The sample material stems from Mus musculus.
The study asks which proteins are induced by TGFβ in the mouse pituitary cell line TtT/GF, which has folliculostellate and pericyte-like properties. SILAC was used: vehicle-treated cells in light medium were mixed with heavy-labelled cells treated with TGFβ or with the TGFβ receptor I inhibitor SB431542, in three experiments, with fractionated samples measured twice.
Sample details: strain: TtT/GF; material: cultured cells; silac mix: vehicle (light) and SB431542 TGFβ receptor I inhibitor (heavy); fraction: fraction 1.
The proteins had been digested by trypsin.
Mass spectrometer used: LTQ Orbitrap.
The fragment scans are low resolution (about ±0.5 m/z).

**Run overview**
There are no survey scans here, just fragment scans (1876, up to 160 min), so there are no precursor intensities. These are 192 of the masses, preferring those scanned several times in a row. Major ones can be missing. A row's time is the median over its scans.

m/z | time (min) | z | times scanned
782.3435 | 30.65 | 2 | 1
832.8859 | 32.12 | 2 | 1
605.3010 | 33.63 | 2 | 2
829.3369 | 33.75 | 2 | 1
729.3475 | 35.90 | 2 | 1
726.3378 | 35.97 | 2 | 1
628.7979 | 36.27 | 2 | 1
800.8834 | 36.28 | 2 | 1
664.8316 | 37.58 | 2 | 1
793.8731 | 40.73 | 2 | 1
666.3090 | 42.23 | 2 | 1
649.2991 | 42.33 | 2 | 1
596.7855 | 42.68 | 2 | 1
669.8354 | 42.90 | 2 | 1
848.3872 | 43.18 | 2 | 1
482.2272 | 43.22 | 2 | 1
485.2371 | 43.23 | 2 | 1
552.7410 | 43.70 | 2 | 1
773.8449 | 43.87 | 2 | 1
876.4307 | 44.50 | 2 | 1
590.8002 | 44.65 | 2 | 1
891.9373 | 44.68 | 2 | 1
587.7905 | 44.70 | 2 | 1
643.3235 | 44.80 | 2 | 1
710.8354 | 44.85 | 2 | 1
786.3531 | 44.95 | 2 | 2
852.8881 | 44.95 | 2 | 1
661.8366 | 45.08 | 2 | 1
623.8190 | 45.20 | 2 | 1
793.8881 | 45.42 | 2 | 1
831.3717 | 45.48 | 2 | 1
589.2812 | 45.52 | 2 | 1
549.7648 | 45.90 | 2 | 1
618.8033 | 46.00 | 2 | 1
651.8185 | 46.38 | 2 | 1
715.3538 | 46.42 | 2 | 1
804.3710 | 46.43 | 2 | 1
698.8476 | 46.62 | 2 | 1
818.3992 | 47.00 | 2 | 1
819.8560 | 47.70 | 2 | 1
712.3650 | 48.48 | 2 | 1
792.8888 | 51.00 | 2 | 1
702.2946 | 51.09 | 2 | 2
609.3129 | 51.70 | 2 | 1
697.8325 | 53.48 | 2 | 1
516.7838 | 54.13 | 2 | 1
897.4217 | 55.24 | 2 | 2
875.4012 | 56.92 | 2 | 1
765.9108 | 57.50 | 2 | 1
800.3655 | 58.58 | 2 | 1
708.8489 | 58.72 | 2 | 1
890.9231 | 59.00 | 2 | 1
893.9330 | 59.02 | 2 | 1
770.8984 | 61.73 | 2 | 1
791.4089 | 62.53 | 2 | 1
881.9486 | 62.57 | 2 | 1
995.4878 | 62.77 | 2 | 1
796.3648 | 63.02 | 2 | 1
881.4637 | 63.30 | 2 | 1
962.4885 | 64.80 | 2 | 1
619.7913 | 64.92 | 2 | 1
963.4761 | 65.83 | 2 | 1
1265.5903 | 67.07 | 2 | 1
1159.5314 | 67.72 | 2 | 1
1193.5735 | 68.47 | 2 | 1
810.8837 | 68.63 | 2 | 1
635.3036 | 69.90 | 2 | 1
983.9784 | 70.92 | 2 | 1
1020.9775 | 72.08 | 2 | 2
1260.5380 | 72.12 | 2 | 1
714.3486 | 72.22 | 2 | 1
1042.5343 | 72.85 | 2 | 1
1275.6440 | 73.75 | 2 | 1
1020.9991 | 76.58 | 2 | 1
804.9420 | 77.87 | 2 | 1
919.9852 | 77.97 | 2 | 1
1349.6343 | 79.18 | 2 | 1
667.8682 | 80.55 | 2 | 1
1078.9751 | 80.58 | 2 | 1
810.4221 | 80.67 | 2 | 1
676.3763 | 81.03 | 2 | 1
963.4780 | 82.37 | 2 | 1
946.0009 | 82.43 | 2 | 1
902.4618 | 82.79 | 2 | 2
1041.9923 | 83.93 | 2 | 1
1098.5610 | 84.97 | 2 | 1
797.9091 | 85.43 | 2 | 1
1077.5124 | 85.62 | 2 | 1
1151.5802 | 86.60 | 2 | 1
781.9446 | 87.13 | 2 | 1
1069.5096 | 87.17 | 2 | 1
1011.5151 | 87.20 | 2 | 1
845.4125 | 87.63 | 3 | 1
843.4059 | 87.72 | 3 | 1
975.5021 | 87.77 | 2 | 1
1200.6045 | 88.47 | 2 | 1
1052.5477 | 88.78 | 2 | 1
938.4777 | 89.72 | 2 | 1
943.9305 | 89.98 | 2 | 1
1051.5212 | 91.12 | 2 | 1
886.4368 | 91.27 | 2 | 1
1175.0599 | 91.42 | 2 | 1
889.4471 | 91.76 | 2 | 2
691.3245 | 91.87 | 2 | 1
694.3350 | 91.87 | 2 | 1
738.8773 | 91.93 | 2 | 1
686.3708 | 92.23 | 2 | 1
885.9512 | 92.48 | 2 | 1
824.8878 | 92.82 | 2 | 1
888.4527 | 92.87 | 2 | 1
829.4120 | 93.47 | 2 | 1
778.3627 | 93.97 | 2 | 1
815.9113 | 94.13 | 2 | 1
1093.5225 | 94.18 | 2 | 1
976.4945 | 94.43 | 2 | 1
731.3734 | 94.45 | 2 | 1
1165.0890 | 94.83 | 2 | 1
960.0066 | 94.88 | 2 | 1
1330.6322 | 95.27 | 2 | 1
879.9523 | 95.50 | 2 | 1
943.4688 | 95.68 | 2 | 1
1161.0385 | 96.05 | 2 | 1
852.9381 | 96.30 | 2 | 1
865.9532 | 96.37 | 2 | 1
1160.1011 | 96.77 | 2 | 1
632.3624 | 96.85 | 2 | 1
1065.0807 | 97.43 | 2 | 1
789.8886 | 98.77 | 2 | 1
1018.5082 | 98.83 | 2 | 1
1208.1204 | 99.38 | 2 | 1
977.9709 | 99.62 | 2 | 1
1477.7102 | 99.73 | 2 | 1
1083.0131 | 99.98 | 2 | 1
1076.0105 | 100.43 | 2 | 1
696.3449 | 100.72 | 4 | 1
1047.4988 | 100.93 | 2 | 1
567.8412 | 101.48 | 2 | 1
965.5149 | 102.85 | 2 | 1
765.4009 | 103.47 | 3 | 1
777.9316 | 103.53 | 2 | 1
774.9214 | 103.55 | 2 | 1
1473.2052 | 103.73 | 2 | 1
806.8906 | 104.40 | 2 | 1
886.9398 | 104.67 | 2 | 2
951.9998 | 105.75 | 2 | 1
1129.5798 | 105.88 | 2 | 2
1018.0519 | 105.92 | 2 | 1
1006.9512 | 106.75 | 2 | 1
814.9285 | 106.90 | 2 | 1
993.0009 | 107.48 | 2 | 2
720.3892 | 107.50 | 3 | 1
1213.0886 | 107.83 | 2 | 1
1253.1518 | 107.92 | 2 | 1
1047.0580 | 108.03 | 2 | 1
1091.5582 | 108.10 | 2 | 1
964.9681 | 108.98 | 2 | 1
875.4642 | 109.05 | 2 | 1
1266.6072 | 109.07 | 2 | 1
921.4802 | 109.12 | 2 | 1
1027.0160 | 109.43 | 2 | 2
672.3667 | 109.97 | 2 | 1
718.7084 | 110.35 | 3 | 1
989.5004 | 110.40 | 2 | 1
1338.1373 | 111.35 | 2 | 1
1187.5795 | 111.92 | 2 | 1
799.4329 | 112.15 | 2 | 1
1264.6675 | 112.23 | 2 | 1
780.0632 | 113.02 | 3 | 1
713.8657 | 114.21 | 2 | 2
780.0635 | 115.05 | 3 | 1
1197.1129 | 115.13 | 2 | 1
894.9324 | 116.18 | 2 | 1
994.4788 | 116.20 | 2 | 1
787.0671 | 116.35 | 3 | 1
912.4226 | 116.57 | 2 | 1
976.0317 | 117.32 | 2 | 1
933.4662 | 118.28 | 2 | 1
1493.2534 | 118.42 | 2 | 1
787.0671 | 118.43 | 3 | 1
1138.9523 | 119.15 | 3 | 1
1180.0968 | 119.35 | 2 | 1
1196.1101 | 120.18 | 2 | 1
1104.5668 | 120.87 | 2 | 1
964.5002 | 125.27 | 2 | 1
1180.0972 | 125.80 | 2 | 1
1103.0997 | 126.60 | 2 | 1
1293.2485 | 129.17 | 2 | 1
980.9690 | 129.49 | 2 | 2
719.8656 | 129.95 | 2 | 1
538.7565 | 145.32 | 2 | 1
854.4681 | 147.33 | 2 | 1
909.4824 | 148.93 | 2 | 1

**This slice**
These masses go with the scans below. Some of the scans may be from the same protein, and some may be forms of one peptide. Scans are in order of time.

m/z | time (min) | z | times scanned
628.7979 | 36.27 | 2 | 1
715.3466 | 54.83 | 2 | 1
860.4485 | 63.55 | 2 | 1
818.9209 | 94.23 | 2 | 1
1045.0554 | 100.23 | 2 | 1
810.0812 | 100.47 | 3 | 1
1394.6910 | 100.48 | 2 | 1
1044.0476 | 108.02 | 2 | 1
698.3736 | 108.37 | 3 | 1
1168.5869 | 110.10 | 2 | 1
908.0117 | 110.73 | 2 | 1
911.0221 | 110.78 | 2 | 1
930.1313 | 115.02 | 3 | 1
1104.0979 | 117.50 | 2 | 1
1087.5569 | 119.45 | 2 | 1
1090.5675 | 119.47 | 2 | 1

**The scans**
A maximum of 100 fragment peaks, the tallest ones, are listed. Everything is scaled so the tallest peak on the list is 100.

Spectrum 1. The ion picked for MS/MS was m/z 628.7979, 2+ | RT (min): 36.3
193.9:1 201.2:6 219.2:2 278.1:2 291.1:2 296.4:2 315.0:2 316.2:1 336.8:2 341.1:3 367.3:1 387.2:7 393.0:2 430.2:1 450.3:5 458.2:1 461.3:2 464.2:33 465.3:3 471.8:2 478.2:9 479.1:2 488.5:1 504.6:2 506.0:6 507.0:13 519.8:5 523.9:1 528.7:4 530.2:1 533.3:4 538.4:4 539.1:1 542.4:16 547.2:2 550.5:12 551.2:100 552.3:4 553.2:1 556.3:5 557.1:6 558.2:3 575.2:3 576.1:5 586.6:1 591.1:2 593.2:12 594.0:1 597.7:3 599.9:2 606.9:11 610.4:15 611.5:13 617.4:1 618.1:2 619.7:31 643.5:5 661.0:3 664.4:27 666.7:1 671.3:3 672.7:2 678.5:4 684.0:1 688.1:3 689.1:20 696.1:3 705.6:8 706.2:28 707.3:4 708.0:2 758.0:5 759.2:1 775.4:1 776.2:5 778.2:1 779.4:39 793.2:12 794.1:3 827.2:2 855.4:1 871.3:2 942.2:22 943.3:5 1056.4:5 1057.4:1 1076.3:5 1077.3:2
Ions assigned:
464.2 → y4
551.2 → y5
664.4 → y6
779.4 → y7
1056.4 → y9
478.2 → b4
593.2 → b5
706.2 → b6
793.2 → b7
1076.3 → b10
278.1 → y2-H2O
533.3 → y5-H2O
575.2 → b5-H2O
576.1 → b5-NH3
689.1 → b6-NH3
776.2 → b7-NH3
619.7 → precursor-H2O^2+
465.3 → y4 M+1
479.1 → b4 M+1
552.3 → y5 M+1
707.3 → b6 M+1
794.1 → b7 M+1
1057.4 → y9 M+1
1077.3 → b10 M+1
Best hit: AENYDISPADR[Label:13C(6)]
Conf.: 0.99
Source protein: Ubiquitin-like modifier-activating enzyme 1 (Uba1, Q02053)

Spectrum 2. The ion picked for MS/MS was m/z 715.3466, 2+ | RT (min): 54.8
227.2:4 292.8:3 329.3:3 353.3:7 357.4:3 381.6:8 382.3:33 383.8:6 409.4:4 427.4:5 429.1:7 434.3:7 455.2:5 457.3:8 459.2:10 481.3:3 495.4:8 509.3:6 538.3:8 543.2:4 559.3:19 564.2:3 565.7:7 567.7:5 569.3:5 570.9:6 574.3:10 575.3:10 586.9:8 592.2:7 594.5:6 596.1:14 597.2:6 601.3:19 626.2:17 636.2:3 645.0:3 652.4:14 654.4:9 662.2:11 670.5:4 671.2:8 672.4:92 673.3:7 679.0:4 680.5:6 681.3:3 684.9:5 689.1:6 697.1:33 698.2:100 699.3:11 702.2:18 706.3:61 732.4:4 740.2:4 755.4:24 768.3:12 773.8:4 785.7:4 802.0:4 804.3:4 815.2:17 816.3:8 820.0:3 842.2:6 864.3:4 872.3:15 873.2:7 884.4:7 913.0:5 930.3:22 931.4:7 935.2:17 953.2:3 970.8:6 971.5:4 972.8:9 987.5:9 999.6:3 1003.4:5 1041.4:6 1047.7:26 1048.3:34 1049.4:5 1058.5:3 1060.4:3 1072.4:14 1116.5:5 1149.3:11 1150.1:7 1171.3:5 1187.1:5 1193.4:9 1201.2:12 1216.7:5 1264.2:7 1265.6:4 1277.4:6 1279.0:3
Ions assigned:
382.3 → y3
626.2 → y5
755.4 → y6
884.4 → y7
971.5 → y8
1072.4 → y9
601.3 → y10^2+
459.2 → b4
804.3 → b7
935.2 → b8
1048.3 → b9
1149.3 → b10
1277.4 → b11
706.3 → precursor-H2O^2+
1049.4 → b9 M+1
1150.1 → b10 M+1
Best hit: DIETSEEMLTQK[Label:13C(6)]
Conf.: 0.99
Source protein: Inhibitor of nuclear factor kappa-B kinase-interacting protein (Ikbip, Q9DBZ1)

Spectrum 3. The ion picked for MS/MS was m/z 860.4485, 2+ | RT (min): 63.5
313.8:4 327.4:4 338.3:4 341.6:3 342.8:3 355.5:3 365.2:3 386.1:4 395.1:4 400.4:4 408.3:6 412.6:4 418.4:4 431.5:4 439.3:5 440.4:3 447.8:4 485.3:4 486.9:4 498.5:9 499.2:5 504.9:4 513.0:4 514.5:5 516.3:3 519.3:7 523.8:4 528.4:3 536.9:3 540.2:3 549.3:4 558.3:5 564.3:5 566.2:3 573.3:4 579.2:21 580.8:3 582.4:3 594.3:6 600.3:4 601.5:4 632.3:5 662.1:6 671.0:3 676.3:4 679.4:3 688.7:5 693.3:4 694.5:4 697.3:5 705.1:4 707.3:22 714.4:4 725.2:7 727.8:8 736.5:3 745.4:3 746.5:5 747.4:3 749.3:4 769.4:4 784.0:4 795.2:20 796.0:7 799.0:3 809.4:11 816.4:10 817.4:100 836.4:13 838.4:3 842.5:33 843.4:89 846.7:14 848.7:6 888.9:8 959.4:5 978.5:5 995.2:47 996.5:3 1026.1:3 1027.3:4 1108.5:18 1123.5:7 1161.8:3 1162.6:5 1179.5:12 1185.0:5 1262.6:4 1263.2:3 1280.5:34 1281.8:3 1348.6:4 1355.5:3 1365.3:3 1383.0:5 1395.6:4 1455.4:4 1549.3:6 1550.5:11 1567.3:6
Ions assigned: none
Best hit: not identified

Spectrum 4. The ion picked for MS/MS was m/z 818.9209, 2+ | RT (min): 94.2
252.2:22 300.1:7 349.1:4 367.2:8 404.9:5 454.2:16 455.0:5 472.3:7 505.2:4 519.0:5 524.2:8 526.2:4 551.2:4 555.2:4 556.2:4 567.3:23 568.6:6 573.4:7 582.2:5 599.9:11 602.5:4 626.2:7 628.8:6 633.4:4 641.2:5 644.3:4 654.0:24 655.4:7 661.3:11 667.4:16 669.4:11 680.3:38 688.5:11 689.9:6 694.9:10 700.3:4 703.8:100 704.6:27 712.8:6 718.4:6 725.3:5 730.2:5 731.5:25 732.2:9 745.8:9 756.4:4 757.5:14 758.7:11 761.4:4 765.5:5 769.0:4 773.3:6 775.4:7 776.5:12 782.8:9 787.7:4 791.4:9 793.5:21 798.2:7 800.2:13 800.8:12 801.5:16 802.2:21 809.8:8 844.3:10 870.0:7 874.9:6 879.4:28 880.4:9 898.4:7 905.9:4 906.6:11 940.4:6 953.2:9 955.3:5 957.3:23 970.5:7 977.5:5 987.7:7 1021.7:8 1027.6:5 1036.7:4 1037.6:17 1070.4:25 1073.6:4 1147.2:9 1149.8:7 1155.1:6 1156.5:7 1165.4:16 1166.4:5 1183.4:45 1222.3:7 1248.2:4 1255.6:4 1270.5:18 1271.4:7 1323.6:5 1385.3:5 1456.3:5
Ions assigned:
252.2 → y2
367.2 → y3
567.3 → y5
680.3 → y6
793.5 → y7
906.6 → y8
1037.6 → y9
703.8 → y13^2+
472.3 → b5
844.3 → b8
957.3 → b9
1070.4 → b10
1183.4 → b11
1270.5 → b12
349.1 → y3-H2O
775.4 → y7-H2O
776.5 → y7-NH3
582.2 → b6-H2O
940.4 → b9-NH3
300.1 → a3
454.2 → y4 or b5-H2O
1165.4 → b11-H2O or y10
1271.4 → b12 M+1
Best hit: DDPSGQMLLLLSDAR[Label:13C(6)]
Conf.: 0.99
Source protein: Plectin (Plec, Q9QXS1)

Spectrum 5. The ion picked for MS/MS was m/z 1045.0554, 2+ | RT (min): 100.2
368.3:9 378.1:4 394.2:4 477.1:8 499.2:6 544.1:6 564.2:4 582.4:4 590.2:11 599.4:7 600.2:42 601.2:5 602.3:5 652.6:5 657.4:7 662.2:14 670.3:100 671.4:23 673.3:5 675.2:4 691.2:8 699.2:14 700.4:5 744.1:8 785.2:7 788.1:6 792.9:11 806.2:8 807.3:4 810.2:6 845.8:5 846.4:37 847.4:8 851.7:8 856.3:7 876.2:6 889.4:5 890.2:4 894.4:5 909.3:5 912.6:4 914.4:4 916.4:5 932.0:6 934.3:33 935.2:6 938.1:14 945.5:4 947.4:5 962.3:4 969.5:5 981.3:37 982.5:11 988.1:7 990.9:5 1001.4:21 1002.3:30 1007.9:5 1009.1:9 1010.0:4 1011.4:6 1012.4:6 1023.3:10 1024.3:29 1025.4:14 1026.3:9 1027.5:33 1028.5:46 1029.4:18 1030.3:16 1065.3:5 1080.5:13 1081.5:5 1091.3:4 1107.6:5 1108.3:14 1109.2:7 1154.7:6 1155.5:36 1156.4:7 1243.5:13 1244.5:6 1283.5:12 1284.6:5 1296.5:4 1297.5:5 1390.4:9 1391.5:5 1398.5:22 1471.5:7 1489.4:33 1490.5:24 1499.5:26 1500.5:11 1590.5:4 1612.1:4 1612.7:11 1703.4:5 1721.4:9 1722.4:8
Ions assigned:
368.3 → y3
499.2 → y4
600.2 → y5
699.2 → y6
846.4 → y7
1155.5 → y10
1283.5 → y11
1398.5 → y12
1499.5 → y13
1612.7 → y14
856.3 → y15^2+
938.1 → y16^2+
378.1 → b3
477.1 → b4
590.2 → b5
691.2 → b6
806.2 → b7
934.3 → b8
1243.5 → b11
1390.4 → b12
1489.4 → b13
1590.5 → b14
1024.3 → y9-H2O
673.3 → b6-H2O
788.1 → b7-H2O
916.4 → b8-H2O
1471.5 → b13-H2O
601.2 → y5 M+1
700.4 → y6 M+1
807.3 → b7 M+1
847.4 → y7 M+1
935.2 → b8 M+1
1025.4 → y9-H2O M+1
1156.4 → y10 M+1
1244.5 → b11 M+1
1284.6 → y11 M+1
1391.5 → b12 M+1
1490.5 → b13 M+1
1500.5 → y13 M+1
Best hit: DVYVITDQIPVFVTMSQK[Label:13C(6)]
Conf.: 0.99
Source protein: Transmembrane glycoprotein NMB (Gpnmb, Q99P91)

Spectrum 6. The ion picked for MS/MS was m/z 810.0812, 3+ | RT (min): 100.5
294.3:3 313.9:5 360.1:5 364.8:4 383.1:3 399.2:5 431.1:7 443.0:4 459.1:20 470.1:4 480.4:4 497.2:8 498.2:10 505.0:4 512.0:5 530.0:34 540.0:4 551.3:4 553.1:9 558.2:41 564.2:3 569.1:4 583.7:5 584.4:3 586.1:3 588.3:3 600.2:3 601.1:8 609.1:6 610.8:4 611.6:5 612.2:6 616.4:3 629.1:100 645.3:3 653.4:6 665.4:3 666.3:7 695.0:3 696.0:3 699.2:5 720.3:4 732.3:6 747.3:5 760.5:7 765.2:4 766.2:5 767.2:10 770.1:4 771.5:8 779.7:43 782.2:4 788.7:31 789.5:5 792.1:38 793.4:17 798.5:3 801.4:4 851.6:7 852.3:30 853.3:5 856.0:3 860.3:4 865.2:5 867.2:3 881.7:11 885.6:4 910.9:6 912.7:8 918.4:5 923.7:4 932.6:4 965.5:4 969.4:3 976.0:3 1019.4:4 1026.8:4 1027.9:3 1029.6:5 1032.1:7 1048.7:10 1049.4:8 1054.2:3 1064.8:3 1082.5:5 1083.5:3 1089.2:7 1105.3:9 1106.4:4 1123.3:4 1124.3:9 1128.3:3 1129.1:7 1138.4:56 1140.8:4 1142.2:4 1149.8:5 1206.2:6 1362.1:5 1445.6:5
Ions assigned:
666.3 → y6
852.3 → y8
965.5 → y9
1123.3 → y11
313.9 → b3
586.1 → b6
699.2 → b7
1105.3 → b10
788.7 → b15^2+
881.7 → b17^2+
1138.4 → b22^2+
912.7 → y17-H2O^2+
497.2 → b5-H2O
498.2 → b5-NH3
779.7 → b15-H2O^2+
558.2 → a6
553.1 → y11-H2O^2+ or b10^2+
1049.4 → y10-NH3 or y20-NH3^2+
853.3 → y8 M+1
1106.4 → b10 M+1
Best hit: AEISNAIDQYVTGTIGEGEDLVK[Label:13C(6)]
Conf.: 0.90
Source protein: Bifunctional purine biosynthesis protein ATIC (Atic, Q9CWJ9)

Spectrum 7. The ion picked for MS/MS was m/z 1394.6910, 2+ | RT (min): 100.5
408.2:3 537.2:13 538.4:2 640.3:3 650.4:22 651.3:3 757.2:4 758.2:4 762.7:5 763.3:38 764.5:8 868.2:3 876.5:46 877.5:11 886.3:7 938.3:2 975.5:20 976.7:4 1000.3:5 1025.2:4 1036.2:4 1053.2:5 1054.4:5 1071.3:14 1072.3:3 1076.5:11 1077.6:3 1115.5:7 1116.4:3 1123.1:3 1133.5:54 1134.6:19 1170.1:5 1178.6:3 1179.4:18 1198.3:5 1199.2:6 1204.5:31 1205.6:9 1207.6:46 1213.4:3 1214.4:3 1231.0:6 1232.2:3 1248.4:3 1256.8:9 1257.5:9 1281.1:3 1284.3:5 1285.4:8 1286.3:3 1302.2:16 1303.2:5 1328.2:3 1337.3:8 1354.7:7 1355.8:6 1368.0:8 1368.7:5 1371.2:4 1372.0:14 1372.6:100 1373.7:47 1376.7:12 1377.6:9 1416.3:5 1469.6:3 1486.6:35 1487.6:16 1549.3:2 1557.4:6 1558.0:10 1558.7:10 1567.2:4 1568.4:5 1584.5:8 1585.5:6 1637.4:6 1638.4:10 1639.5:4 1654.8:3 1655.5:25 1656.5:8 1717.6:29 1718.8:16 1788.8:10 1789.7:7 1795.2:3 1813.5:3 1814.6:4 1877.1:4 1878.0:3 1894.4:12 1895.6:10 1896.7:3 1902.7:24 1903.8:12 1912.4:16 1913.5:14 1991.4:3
Ions assigned:
408.2 → y3
537.2 → y4
650.4 → y5
763.3 → y6
876.5 → y7
975.5 → y8
1076.5 → y9
1133.5 → y10
1204.5 → y11
1372.6 → y13
1486.6 → y14
1717.6 → y16
1788.8 → y17
1902.7 → y18
1179.4 → y22^2+
1207.6 → y23^2+
1337.3 → y25^2+
757.2 → b7
886.3 → b8
1000.3 → b9
1071.3 → b10
1302.2 → b12
1416.3 → b13
1584.5 → b15
1655.5 → b16
1813.5 → b18
1912.4 → b19
1115.5 → y10-H2O
1354.7 → y13-H2O
1469.6 → y14-NH3
868.2 → b8-H2O
1053.2 → b10-H2O
1054.4 → b10-NH3
1213.4 → b11-H2O
1214.4 → b11-NH3
1284.3 → b12-H2O
1285.4 → b12-NH3
1637.4 → b16-H2O
1638.4 → b16-NH3
1257.5 → y12-H2O or y24^2+
538.4 → y4 M+1
651.3 → y5 M+1
764.5 → y6 M+1
877.5 → y7 M+1
976.7 → y8 M+1
1072.3 → b10 M+1
1077.6 → y9 M+1
1116.4 → y10-H2O M+1
1134.6 → y10 M+1
1205.6 → y11 M+1
1286.3 → b12-NH3 M+1
1303.2 → b12 M+1
1355.8 → y13-H2O M+1
1373.7 → y13 M+1
1487.6 → y14 M+1
1585.5 → b15 M+1
1639.5 → b16-NH3 M+1
1656.5 → b16 M+1
1718.8 → y16 M+1
1789.7 → y17 M+1
1814.6 → b18 M+1
1903.8 → y18 M+1
1913.5 → b19 M+1
Best hit: DC[Carbamidomethyl]VGPEVENAC[Carbamidomethyl]ANPAAGTVILLENLR[Label:13C(6)]
Conf.: 0.99
Source protein: Phosphoglycerate kinase 1 (Pgk1, P09411)

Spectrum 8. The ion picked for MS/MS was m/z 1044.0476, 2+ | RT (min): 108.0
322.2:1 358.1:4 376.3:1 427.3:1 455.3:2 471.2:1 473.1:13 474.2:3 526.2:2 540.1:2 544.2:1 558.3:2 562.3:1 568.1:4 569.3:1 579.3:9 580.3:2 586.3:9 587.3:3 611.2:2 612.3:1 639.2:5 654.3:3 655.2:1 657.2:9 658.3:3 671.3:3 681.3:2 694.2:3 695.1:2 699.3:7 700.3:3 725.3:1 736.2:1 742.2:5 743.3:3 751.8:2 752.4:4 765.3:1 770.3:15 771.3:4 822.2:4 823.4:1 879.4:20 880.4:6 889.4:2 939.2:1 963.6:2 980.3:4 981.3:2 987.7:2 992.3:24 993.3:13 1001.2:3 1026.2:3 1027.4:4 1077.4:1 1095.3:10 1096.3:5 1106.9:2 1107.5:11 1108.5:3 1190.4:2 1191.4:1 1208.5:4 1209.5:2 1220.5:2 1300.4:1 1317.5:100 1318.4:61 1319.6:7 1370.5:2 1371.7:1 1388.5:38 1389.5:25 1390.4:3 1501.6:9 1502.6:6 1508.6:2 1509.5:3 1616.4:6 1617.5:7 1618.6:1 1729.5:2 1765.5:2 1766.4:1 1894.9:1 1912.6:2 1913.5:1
Ions assigned:
579.3 → y4
694.2 → y5
822.2 → y7
879.4 → y8
992.3 → y9
1107.5 → y10
1317.5 → y12
1388.5 → y13
1501.6 → y14
987.7 → y18^2+
358.1 → b3
586.3 → b5
699.3 → b6
770.3 → b7
980.3 → b9
1095.3 → b10
1208.5 → b11
1508.6 → b15
1370.5 → y13-H2O
568.1 → b5-H2O
752.4 → b7-H2O
1190.4 → b11-H2O
671.3 → a6
580.3 → y4 M+1
587.3 → b5 M+1
695.1 → y5 M+1
700.3 → b6 M+1
771.3 → b7 M+1
823.4 → y7 M+1
880.4 → y8 M+1
981.3 → b9 M+1
993.3 → y9 M+1
1096.3 → b10 M+1
1108.5 → y10 M+1
1191.4 → b11-H2O M+1
1209.5 → b11 M+1
1318.4 → y12 M+1
1371.7 → y13-H2O M+1
1389.5 → y13 M+1
1502.6 → y14 M+1
Best hit: LPFLDIAPLDIGGADQEFR
Conf.: 0.99
Source protein: Collagen alpha-2(I) chain (Col1a2, Q01149)

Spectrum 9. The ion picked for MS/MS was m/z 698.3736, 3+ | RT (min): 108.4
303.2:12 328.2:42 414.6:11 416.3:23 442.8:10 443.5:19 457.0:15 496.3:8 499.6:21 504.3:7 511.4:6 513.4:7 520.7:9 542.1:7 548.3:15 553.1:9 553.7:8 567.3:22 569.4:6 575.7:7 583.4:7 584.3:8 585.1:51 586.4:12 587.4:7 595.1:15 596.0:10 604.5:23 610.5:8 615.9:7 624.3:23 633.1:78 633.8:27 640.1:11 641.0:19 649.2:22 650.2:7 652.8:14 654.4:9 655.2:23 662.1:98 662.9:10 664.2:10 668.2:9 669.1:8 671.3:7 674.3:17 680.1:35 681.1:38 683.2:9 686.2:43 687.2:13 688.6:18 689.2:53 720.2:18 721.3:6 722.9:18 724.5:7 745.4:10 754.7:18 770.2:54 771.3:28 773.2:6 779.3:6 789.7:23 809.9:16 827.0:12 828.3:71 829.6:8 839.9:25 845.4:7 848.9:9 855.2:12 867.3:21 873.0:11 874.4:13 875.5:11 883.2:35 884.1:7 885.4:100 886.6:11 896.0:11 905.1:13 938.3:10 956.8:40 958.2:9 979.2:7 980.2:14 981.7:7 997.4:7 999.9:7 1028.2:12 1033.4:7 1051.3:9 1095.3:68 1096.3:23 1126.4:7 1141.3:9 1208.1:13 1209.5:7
Compared with scan 8, the neutral mass is about 6.02 Da heavier. The peaks in common include that scan's b5 and b7. Moved by the same mass: scan 8's y4 to 585.1, y7 to 828.3, y8 to 885.4.
Ions assigned:
328.2 → y2
457.0 → y3
585.1 → y4
828.3 → y7
885.4 → y8
499.6 → y9^2+
586.4 → b5
770.2 → b7
633.1 → b12^2+
662.1 → b13^2+
883.2 → b17^2+
956.8 → b18^2+
567.3 → y4-H2O
683.2 → y5-NH3
1209.5 → y11-NH3
671.3 → a6
548.3 → b10^2+ or y10-H2O^2+
754.7 → b15^2+ or y14^2+
867.3 → b8 or y8-H2O
886.6 → y8 M+1
Best hit: LPFLDIAPLDIGGADQEFR[Label:13C(6)]
Conf.: 0.99
Source protein: Collagen alpha-2(I) chain (Col1a2, Q01149)

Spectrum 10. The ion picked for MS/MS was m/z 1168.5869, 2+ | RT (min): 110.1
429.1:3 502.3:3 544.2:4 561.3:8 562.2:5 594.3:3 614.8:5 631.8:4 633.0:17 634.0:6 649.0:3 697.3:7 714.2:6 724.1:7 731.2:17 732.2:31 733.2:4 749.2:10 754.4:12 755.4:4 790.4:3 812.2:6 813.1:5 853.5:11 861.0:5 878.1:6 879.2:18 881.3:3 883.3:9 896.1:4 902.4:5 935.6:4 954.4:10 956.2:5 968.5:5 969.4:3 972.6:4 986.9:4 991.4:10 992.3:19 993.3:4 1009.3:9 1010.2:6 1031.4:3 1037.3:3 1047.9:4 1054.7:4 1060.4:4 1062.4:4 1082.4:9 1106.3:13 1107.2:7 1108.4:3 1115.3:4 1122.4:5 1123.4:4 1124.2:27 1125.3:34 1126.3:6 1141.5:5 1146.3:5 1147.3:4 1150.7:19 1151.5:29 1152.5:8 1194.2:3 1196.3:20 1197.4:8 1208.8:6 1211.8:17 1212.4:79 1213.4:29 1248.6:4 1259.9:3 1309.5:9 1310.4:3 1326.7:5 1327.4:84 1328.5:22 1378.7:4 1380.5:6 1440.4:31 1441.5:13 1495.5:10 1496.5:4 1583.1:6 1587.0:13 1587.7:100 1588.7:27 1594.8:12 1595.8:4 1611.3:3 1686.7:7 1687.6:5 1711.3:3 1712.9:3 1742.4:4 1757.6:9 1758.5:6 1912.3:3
Ions assigned:
594.3 → y6
754.4 → y7
853.5 → y8
968.5 → y9
1115.3 → y10
1212.4 → y11
1327.4 → y12
1440.4 → y13
1587.7 → y14
1686.7 → y15
1757.6 → y16
749.2 → b7
896.1 → b8
1009.3 → b9
1124.2 → b10
1309.5 → y12-H2O
633.0 → b6-NH3
731.2 → b7-H2O
732.2 → b7-NH3
878.1 → b8-H2O
879.2 → b8-NH3
991.4 → b9-H2O
992.3 → b9-NH3
1106.3 → b10-H2O
634.0 → b6-NH3 M+1
733.2 → b7-NH3 M+1
755.4 → y7 M+1
969.4 → y9 M+1
993.3 → b9-NH3 M+1
1010.2 → b9 M+1
1213.4 → y11 M+1
1328.5 → y12 M+1
1441.5 → y13 M+1
1588.7 → y14 M+1
1687.6 → y15 M+1
1758.5 → y16 M+1
Best hit: QTSFDAVFLDPFDVC[Carbamidomethyl]GLTVAK[Label:13C(6)]
Conf.: 0.99
Source protein: UDP-glucuronosyltransferase 1A7 (Ugt1a7, Q6ZQM8)

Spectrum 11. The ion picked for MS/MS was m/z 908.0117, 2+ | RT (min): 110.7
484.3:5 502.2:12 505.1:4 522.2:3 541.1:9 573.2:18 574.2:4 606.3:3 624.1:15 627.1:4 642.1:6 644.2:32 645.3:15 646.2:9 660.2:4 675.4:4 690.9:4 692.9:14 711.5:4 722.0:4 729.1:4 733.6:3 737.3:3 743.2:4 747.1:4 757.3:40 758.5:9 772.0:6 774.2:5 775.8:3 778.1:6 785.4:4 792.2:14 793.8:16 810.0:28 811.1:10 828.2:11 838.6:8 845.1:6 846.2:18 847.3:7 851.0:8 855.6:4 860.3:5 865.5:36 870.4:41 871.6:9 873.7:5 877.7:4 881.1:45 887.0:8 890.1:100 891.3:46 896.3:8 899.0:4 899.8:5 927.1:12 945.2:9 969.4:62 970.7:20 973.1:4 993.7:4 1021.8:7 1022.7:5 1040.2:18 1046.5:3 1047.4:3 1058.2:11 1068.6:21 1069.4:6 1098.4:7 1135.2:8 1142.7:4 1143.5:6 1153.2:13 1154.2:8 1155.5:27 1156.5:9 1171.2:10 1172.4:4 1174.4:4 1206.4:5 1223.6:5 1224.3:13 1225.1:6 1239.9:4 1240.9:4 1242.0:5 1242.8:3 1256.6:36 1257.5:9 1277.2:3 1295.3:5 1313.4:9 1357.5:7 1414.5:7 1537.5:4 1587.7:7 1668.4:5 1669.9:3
Ions assigned:
502.2 → y4
573.2 → y5
644.2 → y6
757.3 → y7
870.4 → y8
969.4 → y9
1068.6 → y10
1155.5 → y11
1256.6 → y12
793.8 → y16^2+
660.2 → b7
747.1 → b8
846.2 → b9
945.2 → b10
1058.2 → b11
627.1 → y6-NH3
541.1 → b6-H2O
642.1 → b7-H2O
729.1 → b8-H2O
828.2 → b9-H2O
574.2 → y5 M+1
645.3 → y6 M+1
758.5 → y7 M+1
847.3 → b9 M+1
1069.4 → y10 M+1
1156.5 → y11 M+1
1257.5 → y12 M+1
Best hit: EVGDGTTSVVIIAAELLK
Conf.: 0.99
Source protein: T-complex protein 1 subunit alpha (Tcp1, P11983)

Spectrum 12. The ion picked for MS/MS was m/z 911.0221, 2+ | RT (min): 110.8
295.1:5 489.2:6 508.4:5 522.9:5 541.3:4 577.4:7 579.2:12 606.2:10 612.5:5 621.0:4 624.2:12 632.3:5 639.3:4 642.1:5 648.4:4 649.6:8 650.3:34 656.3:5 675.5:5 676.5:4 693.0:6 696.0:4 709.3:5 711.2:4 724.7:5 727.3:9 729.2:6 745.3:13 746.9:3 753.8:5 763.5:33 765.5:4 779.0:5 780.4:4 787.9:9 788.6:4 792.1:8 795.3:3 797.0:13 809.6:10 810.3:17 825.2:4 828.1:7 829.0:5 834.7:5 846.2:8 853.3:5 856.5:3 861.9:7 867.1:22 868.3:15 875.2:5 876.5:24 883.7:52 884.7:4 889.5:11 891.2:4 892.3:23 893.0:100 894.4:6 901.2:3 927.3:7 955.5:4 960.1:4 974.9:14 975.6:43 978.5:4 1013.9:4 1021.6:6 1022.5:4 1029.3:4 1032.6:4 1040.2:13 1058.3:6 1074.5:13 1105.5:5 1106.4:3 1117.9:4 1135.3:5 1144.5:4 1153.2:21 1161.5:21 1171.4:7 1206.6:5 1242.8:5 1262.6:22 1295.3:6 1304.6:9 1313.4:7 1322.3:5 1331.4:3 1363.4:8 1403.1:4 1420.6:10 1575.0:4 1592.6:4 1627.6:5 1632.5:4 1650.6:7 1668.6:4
Against scan 11, the neutral mass is about 6.02 Da heavier. Recurring here: that scan's b9 and b11. Moved by the same mass: that scan's y4 to 508.4, y5 to 579.2, y6 to 650.3, y7 to 763.5, y8 to 876.5.
Ions assigned:
508.4 → y4
579.2 → y5
650.3 → y6
763.5 → y7
876.5 → y8
975.6 → y9
1074.5 → y10
1161.5 → y11
1262.6 → y12
1363.4 → y13
1420.6 → y14
797.0 → y16^2+
846.2 → b9
1058.3 → b11
1171.4 → b12
1313.4 → b14
745.3 → y7-H2O
1144.5 → y11-NH3
787.9 → y16-H2O^2+
642.1 → b7-H2O
729.2 → b8-H2O
927.3 → b10-H2O
1040.2 → b11-H2O
Best hit: EVGDGTTSVVIIAAELLK[Label:13C(6)]
Conf.: 0.99
Source protein: T-complex protein 1 subunit alpha (Tcp1, P11983)

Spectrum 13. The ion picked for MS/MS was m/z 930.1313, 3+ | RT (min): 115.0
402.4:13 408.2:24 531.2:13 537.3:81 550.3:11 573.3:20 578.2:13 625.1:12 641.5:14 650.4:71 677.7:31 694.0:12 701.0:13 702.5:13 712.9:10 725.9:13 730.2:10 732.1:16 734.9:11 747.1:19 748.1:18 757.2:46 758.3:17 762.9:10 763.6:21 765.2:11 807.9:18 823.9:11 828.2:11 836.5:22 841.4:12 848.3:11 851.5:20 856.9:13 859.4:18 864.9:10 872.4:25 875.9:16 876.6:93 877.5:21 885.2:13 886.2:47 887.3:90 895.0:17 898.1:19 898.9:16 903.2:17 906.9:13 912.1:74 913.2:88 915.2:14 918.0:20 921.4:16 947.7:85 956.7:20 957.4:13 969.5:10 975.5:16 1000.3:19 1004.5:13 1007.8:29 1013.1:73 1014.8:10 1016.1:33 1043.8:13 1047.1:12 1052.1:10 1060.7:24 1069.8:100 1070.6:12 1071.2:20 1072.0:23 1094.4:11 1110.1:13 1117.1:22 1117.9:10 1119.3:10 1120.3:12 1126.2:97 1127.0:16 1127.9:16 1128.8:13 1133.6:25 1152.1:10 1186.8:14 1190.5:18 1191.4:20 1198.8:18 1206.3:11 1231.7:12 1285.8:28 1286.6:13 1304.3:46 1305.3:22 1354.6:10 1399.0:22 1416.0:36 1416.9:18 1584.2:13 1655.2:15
Same neutral mass as scan 7, in a different charge state, but 15 min later. Recurring here: that scan's b10, y3, y4, y5, y6, y7, y8 and y10.
Ions assigned:
408.2 → y3
537.3 → y4
650.4 → y5
763.6 → y6
876.6 → y7
975.5 → y8
1133.6 → y10
895.0 → y17^2+
1016.1 → y19^2+
886.2 → b8
1000.3 → b9
1071.2 → b10
828.2 → b16^2+
856.9 → b17^2+
1069.8 → b21^2+
1126.2 → b22^2+
1191.4 → b23^2+
1304.3 → b25^2+
757.2 → b14^2+ or b7
859.4 → y16^2+ or y7-NH3
877.5 → y7 M+1
Best hit: DC[Carbamidomethyl]VGPEVENAC[Carbamidomethyl]ANPAAGTVILLENLR[Label:13C(6)]
Conf.: 0.99
Source protein: Phosphoglycerate kinase 1 (Pgk1, P09411)

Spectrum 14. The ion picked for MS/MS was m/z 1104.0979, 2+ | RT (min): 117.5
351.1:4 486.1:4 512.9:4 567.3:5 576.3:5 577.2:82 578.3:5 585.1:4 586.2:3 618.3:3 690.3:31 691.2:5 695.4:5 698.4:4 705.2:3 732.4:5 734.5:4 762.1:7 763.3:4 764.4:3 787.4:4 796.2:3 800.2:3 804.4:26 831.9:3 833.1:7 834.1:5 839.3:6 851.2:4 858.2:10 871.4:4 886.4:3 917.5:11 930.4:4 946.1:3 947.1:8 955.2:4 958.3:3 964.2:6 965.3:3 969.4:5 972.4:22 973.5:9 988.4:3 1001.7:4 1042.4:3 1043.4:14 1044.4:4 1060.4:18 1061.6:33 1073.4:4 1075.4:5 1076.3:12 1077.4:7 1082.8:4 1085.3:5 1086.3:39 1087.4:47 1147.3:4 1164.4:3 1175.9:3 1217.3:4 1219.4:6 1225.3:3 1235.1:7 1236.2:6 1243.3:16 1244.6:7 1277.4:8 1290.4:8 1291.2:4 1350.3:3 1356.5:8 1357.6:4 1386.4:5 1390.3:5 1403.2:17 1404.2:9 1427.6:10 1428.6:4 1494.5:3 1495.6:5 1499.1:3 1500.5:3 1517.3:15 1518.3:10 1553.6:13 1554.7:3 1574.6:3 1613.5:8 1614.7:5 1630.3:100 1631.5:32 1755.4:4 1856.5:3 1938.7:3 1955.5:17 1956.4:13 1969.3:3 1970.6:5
Ions assigned:
351.1 → y3
577.2 → y5
690.3 → y6
804.4 → y7
917.5 → y8
1277.4 → y11
1553.6 → y13
930.4 → b8
787.4 → y7-NH3
800.2 → b7-NH3
1073.4 → b9-NH3
578.3 → y5 M+1
691.2 → y6 M+1
1554.7 → y13 M+1
Best hit: DVLNLVYLC[Carbamidomethyl]EALNLPEVAR[Label:13C(6)]
Conf.: 0.99
Source protein: UDP-glucose 6-dehydrogenase (Ugdh, O70475)

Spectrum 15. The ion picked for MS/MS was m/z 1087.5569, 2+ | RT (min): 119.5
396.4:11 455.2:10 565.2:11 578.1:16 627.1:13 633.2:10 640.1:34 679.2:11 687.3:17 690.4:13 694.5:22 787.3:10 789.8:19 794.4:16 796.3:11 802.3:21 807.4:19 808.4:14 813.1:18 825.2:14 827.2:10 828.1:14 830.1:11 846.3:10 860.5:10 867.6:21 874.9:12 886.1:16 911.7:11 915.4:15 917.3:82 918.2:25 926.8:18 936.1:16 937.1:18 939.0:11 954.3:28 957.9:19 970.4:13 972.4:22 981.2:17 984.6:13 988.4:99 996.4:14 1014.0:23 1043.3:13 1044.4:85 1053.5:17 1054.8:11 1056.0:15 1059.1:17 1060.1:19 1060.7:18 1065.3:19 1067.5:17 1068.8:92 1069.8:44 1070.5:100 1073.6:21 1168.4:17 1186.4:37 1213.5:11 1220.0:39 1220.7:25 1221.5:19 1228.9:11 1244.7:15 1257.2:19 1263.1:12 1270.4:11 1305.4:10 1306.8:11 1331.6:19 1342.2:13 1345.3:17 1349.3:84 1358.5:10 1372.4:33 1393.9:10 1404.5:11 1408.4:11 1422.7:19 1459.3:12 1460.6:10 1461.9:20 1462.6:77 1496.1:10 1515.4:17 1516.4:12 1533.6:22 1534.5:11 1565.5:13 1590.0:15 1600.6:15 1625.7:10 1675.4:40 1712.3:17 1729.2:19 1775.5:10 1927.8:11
Ions assigned:
687.3 → y6
802.3 → y7
917.3 → y8
988.4 → y9
1349.3 → y12
1462.6 → y13
1675.4 → y15
1059.1 → y20^2+
825.2 → b9
954.3 → b10
1186.4 → b12
1372.4 → b14
1600.6 → b16
970.4 → y9-H2O
807.4 → b9-H2O
1168.4 → b12-H2O
918.2 → y8 M+1
Best hit: GAGVTLNVLEMTADDLENALK
Conf.: 0.99
Source protein: UDP-glucuronosyltransferase 1A7 (Ugt1a7, Q6ZQM8) (or a close relative)

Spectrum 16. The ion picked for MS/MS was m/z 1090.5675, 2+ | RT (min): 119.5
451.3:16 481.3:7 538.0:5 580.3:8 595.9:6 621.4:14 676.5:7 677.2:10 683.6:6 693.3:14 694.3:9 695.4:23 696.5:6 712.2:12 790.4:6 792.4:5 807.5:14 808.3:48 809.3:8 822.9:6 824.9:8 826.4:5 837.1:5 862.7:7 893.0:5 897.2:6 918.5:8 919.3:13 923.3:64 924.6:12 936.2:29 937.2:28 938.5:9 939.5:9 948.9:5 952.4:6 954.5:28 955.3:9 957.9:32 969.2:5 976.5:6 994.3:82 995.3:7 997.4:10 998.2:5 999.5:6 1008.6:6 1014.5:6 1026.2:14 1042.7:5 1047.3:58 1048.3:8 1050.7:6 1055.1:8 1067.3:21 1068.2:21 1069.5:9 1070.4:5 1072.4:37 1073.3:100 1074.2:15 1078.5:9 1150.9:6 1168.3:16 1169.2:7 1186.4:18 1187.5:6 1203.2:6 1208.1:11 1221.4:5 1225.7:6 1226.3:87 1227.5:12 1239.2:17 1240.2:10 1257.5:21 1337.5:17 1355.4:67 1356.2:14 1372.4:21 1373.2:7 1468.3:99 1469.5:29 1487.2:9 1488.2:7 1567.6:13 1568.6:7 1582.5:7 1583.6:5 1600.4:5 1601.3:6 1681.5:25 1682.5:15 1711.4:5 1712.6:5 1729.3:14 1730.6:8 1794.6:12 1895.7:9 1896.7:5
Relative to scan 15, the neutral mass is about 6.02 Da heavier. The peaks in common include that scan's b10, b12, b14 and b16. Shifted by that mass: that scan's y6 to 693.3, y7 to 808.3, y8 to 923.3, y9 to 994.3, y12 to 1355.4.
Ions assigned:
451.3 → y4
580.3 → y5
693.3 → y6
808.3 → y7
923.3 → y8
994.3 → y9
1226.3 → y11
1355.4 → y12
1468.3 → y13
1567.6 → y14
1681.5 → y15
1794.6 → y16
1895.7 → y17
712.2 → b8
954.5 → b10
1186.4 → b12
1257.5 → b13
1372.4 → b14
1600.4 → b16
790.4 → y7-H2O
1337.5 → y12-H2O
481.3 → b6-H2O
936.2 → b10-H2O
1067.3 → b11-H2O
1168.3 → b12-H2O
1582.5 → b16-H2O
809.3 → y7 M+1
955.3 → b10 M+1
995.3 → y9 M+1
1169.2 → b12-H2O M+1
1187.5 → b12 M+1
1227.5 → y11 M+1
1356.2 → y12 M+1
1373.2 → b14 M+1
1568.6 → y14 M+1
1601.3 → b16 M+1
1682.5 → y15 M+1
Best hit: GAGVTLNVLEMTADDLENALK[Label:13C(6)]
Conf.: 0.99
Source protein: UDP-glucuronosyltransferase 1A7 (Ugt1a7, Q6ZQM8) (or a close relative)

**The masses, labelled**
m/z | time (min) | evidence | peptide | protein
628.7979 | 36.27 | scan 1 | AENYDISPADR[Label:13C(6)] | Uba1
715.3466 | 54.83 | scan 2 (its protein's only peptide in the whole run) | DIETSEEMLTQK[Label:13C(6)] | Ikbip (rests on one peptide)
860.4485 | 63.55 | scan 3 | unknown | -
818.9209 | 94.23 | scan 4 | DDPSGQMLLLLSDAR[Label:13C(6)] | Plec
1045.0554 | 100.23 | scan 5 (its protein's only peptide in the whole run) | DVYVITDQIPVFVTMSQK[Label:13C(6)] | Gpnmb (rests on one peptide)
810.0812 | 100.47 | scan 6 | AEISNAIDQYVTGTIGEGEDLVK[Label:13C(6)] | Atic
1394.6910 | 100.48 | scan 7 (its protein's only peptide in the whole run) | DC[Carbamidomethyl]VGPEVENAC[Carbamidomethyl]ANPAAGTVILLENLR[Label:13C(6)] | Pgk1 (rests on one peptide)
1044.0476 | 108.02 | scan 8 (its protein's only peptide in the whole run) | LPFLDIAPLDIGGADQEFR | Col1a2 (rests on one peptide)
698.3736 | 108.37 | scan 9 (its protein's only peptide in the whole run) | LPFLDIAPLDIGGADQEFR[Label:13C(6)] | Col1a2 (rests on one peptide)
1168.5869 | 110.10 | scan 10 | QTSFDAVFLDPFDVC[Carbamidomethyl]GLTVAK[Label:13C(6)] | Ugt1a7
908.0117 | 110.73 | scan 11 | EVGDGTTSVVIIAAELLK | Tcp1
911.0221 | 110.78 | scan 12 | EVGDGTTSVVIIAAELLK[Label:13C(6)] | Tcp1
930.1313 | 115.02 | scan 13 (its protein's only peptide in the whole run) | DC[Carbamidomethyl]VGPEVENAC[Carbamidomethyl]ANPAAGTVILLENLR[Label:13C(6)] | Pgk1 (rests on one peptide)
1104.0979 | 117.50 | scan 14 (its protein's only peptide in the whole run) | DVLNLVYLC[Carbamidomethyl]EALNLPEVAR[Label:13C(6)] | Ugdh (rests on one peptide)
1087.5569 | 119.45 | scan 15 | GAGVTLNVLEMTADDLENALK | Ugt1a7 (or a close relative)
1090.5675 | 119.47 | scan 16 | GAGVTLNVLEMTADDLENALK[Label:13C(6)] | Ugt1a7 (or a close relative)

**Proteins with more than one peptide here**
- Scans 10, 15 and 16: 2 peptides of UDP-glucuronosyltransferase 1A7 (Ugt1a7, Q6ZQM8). These scans cover residues 140-160 and 406-426 of its 531 residues. 1 of the peptides could also come from a close relative.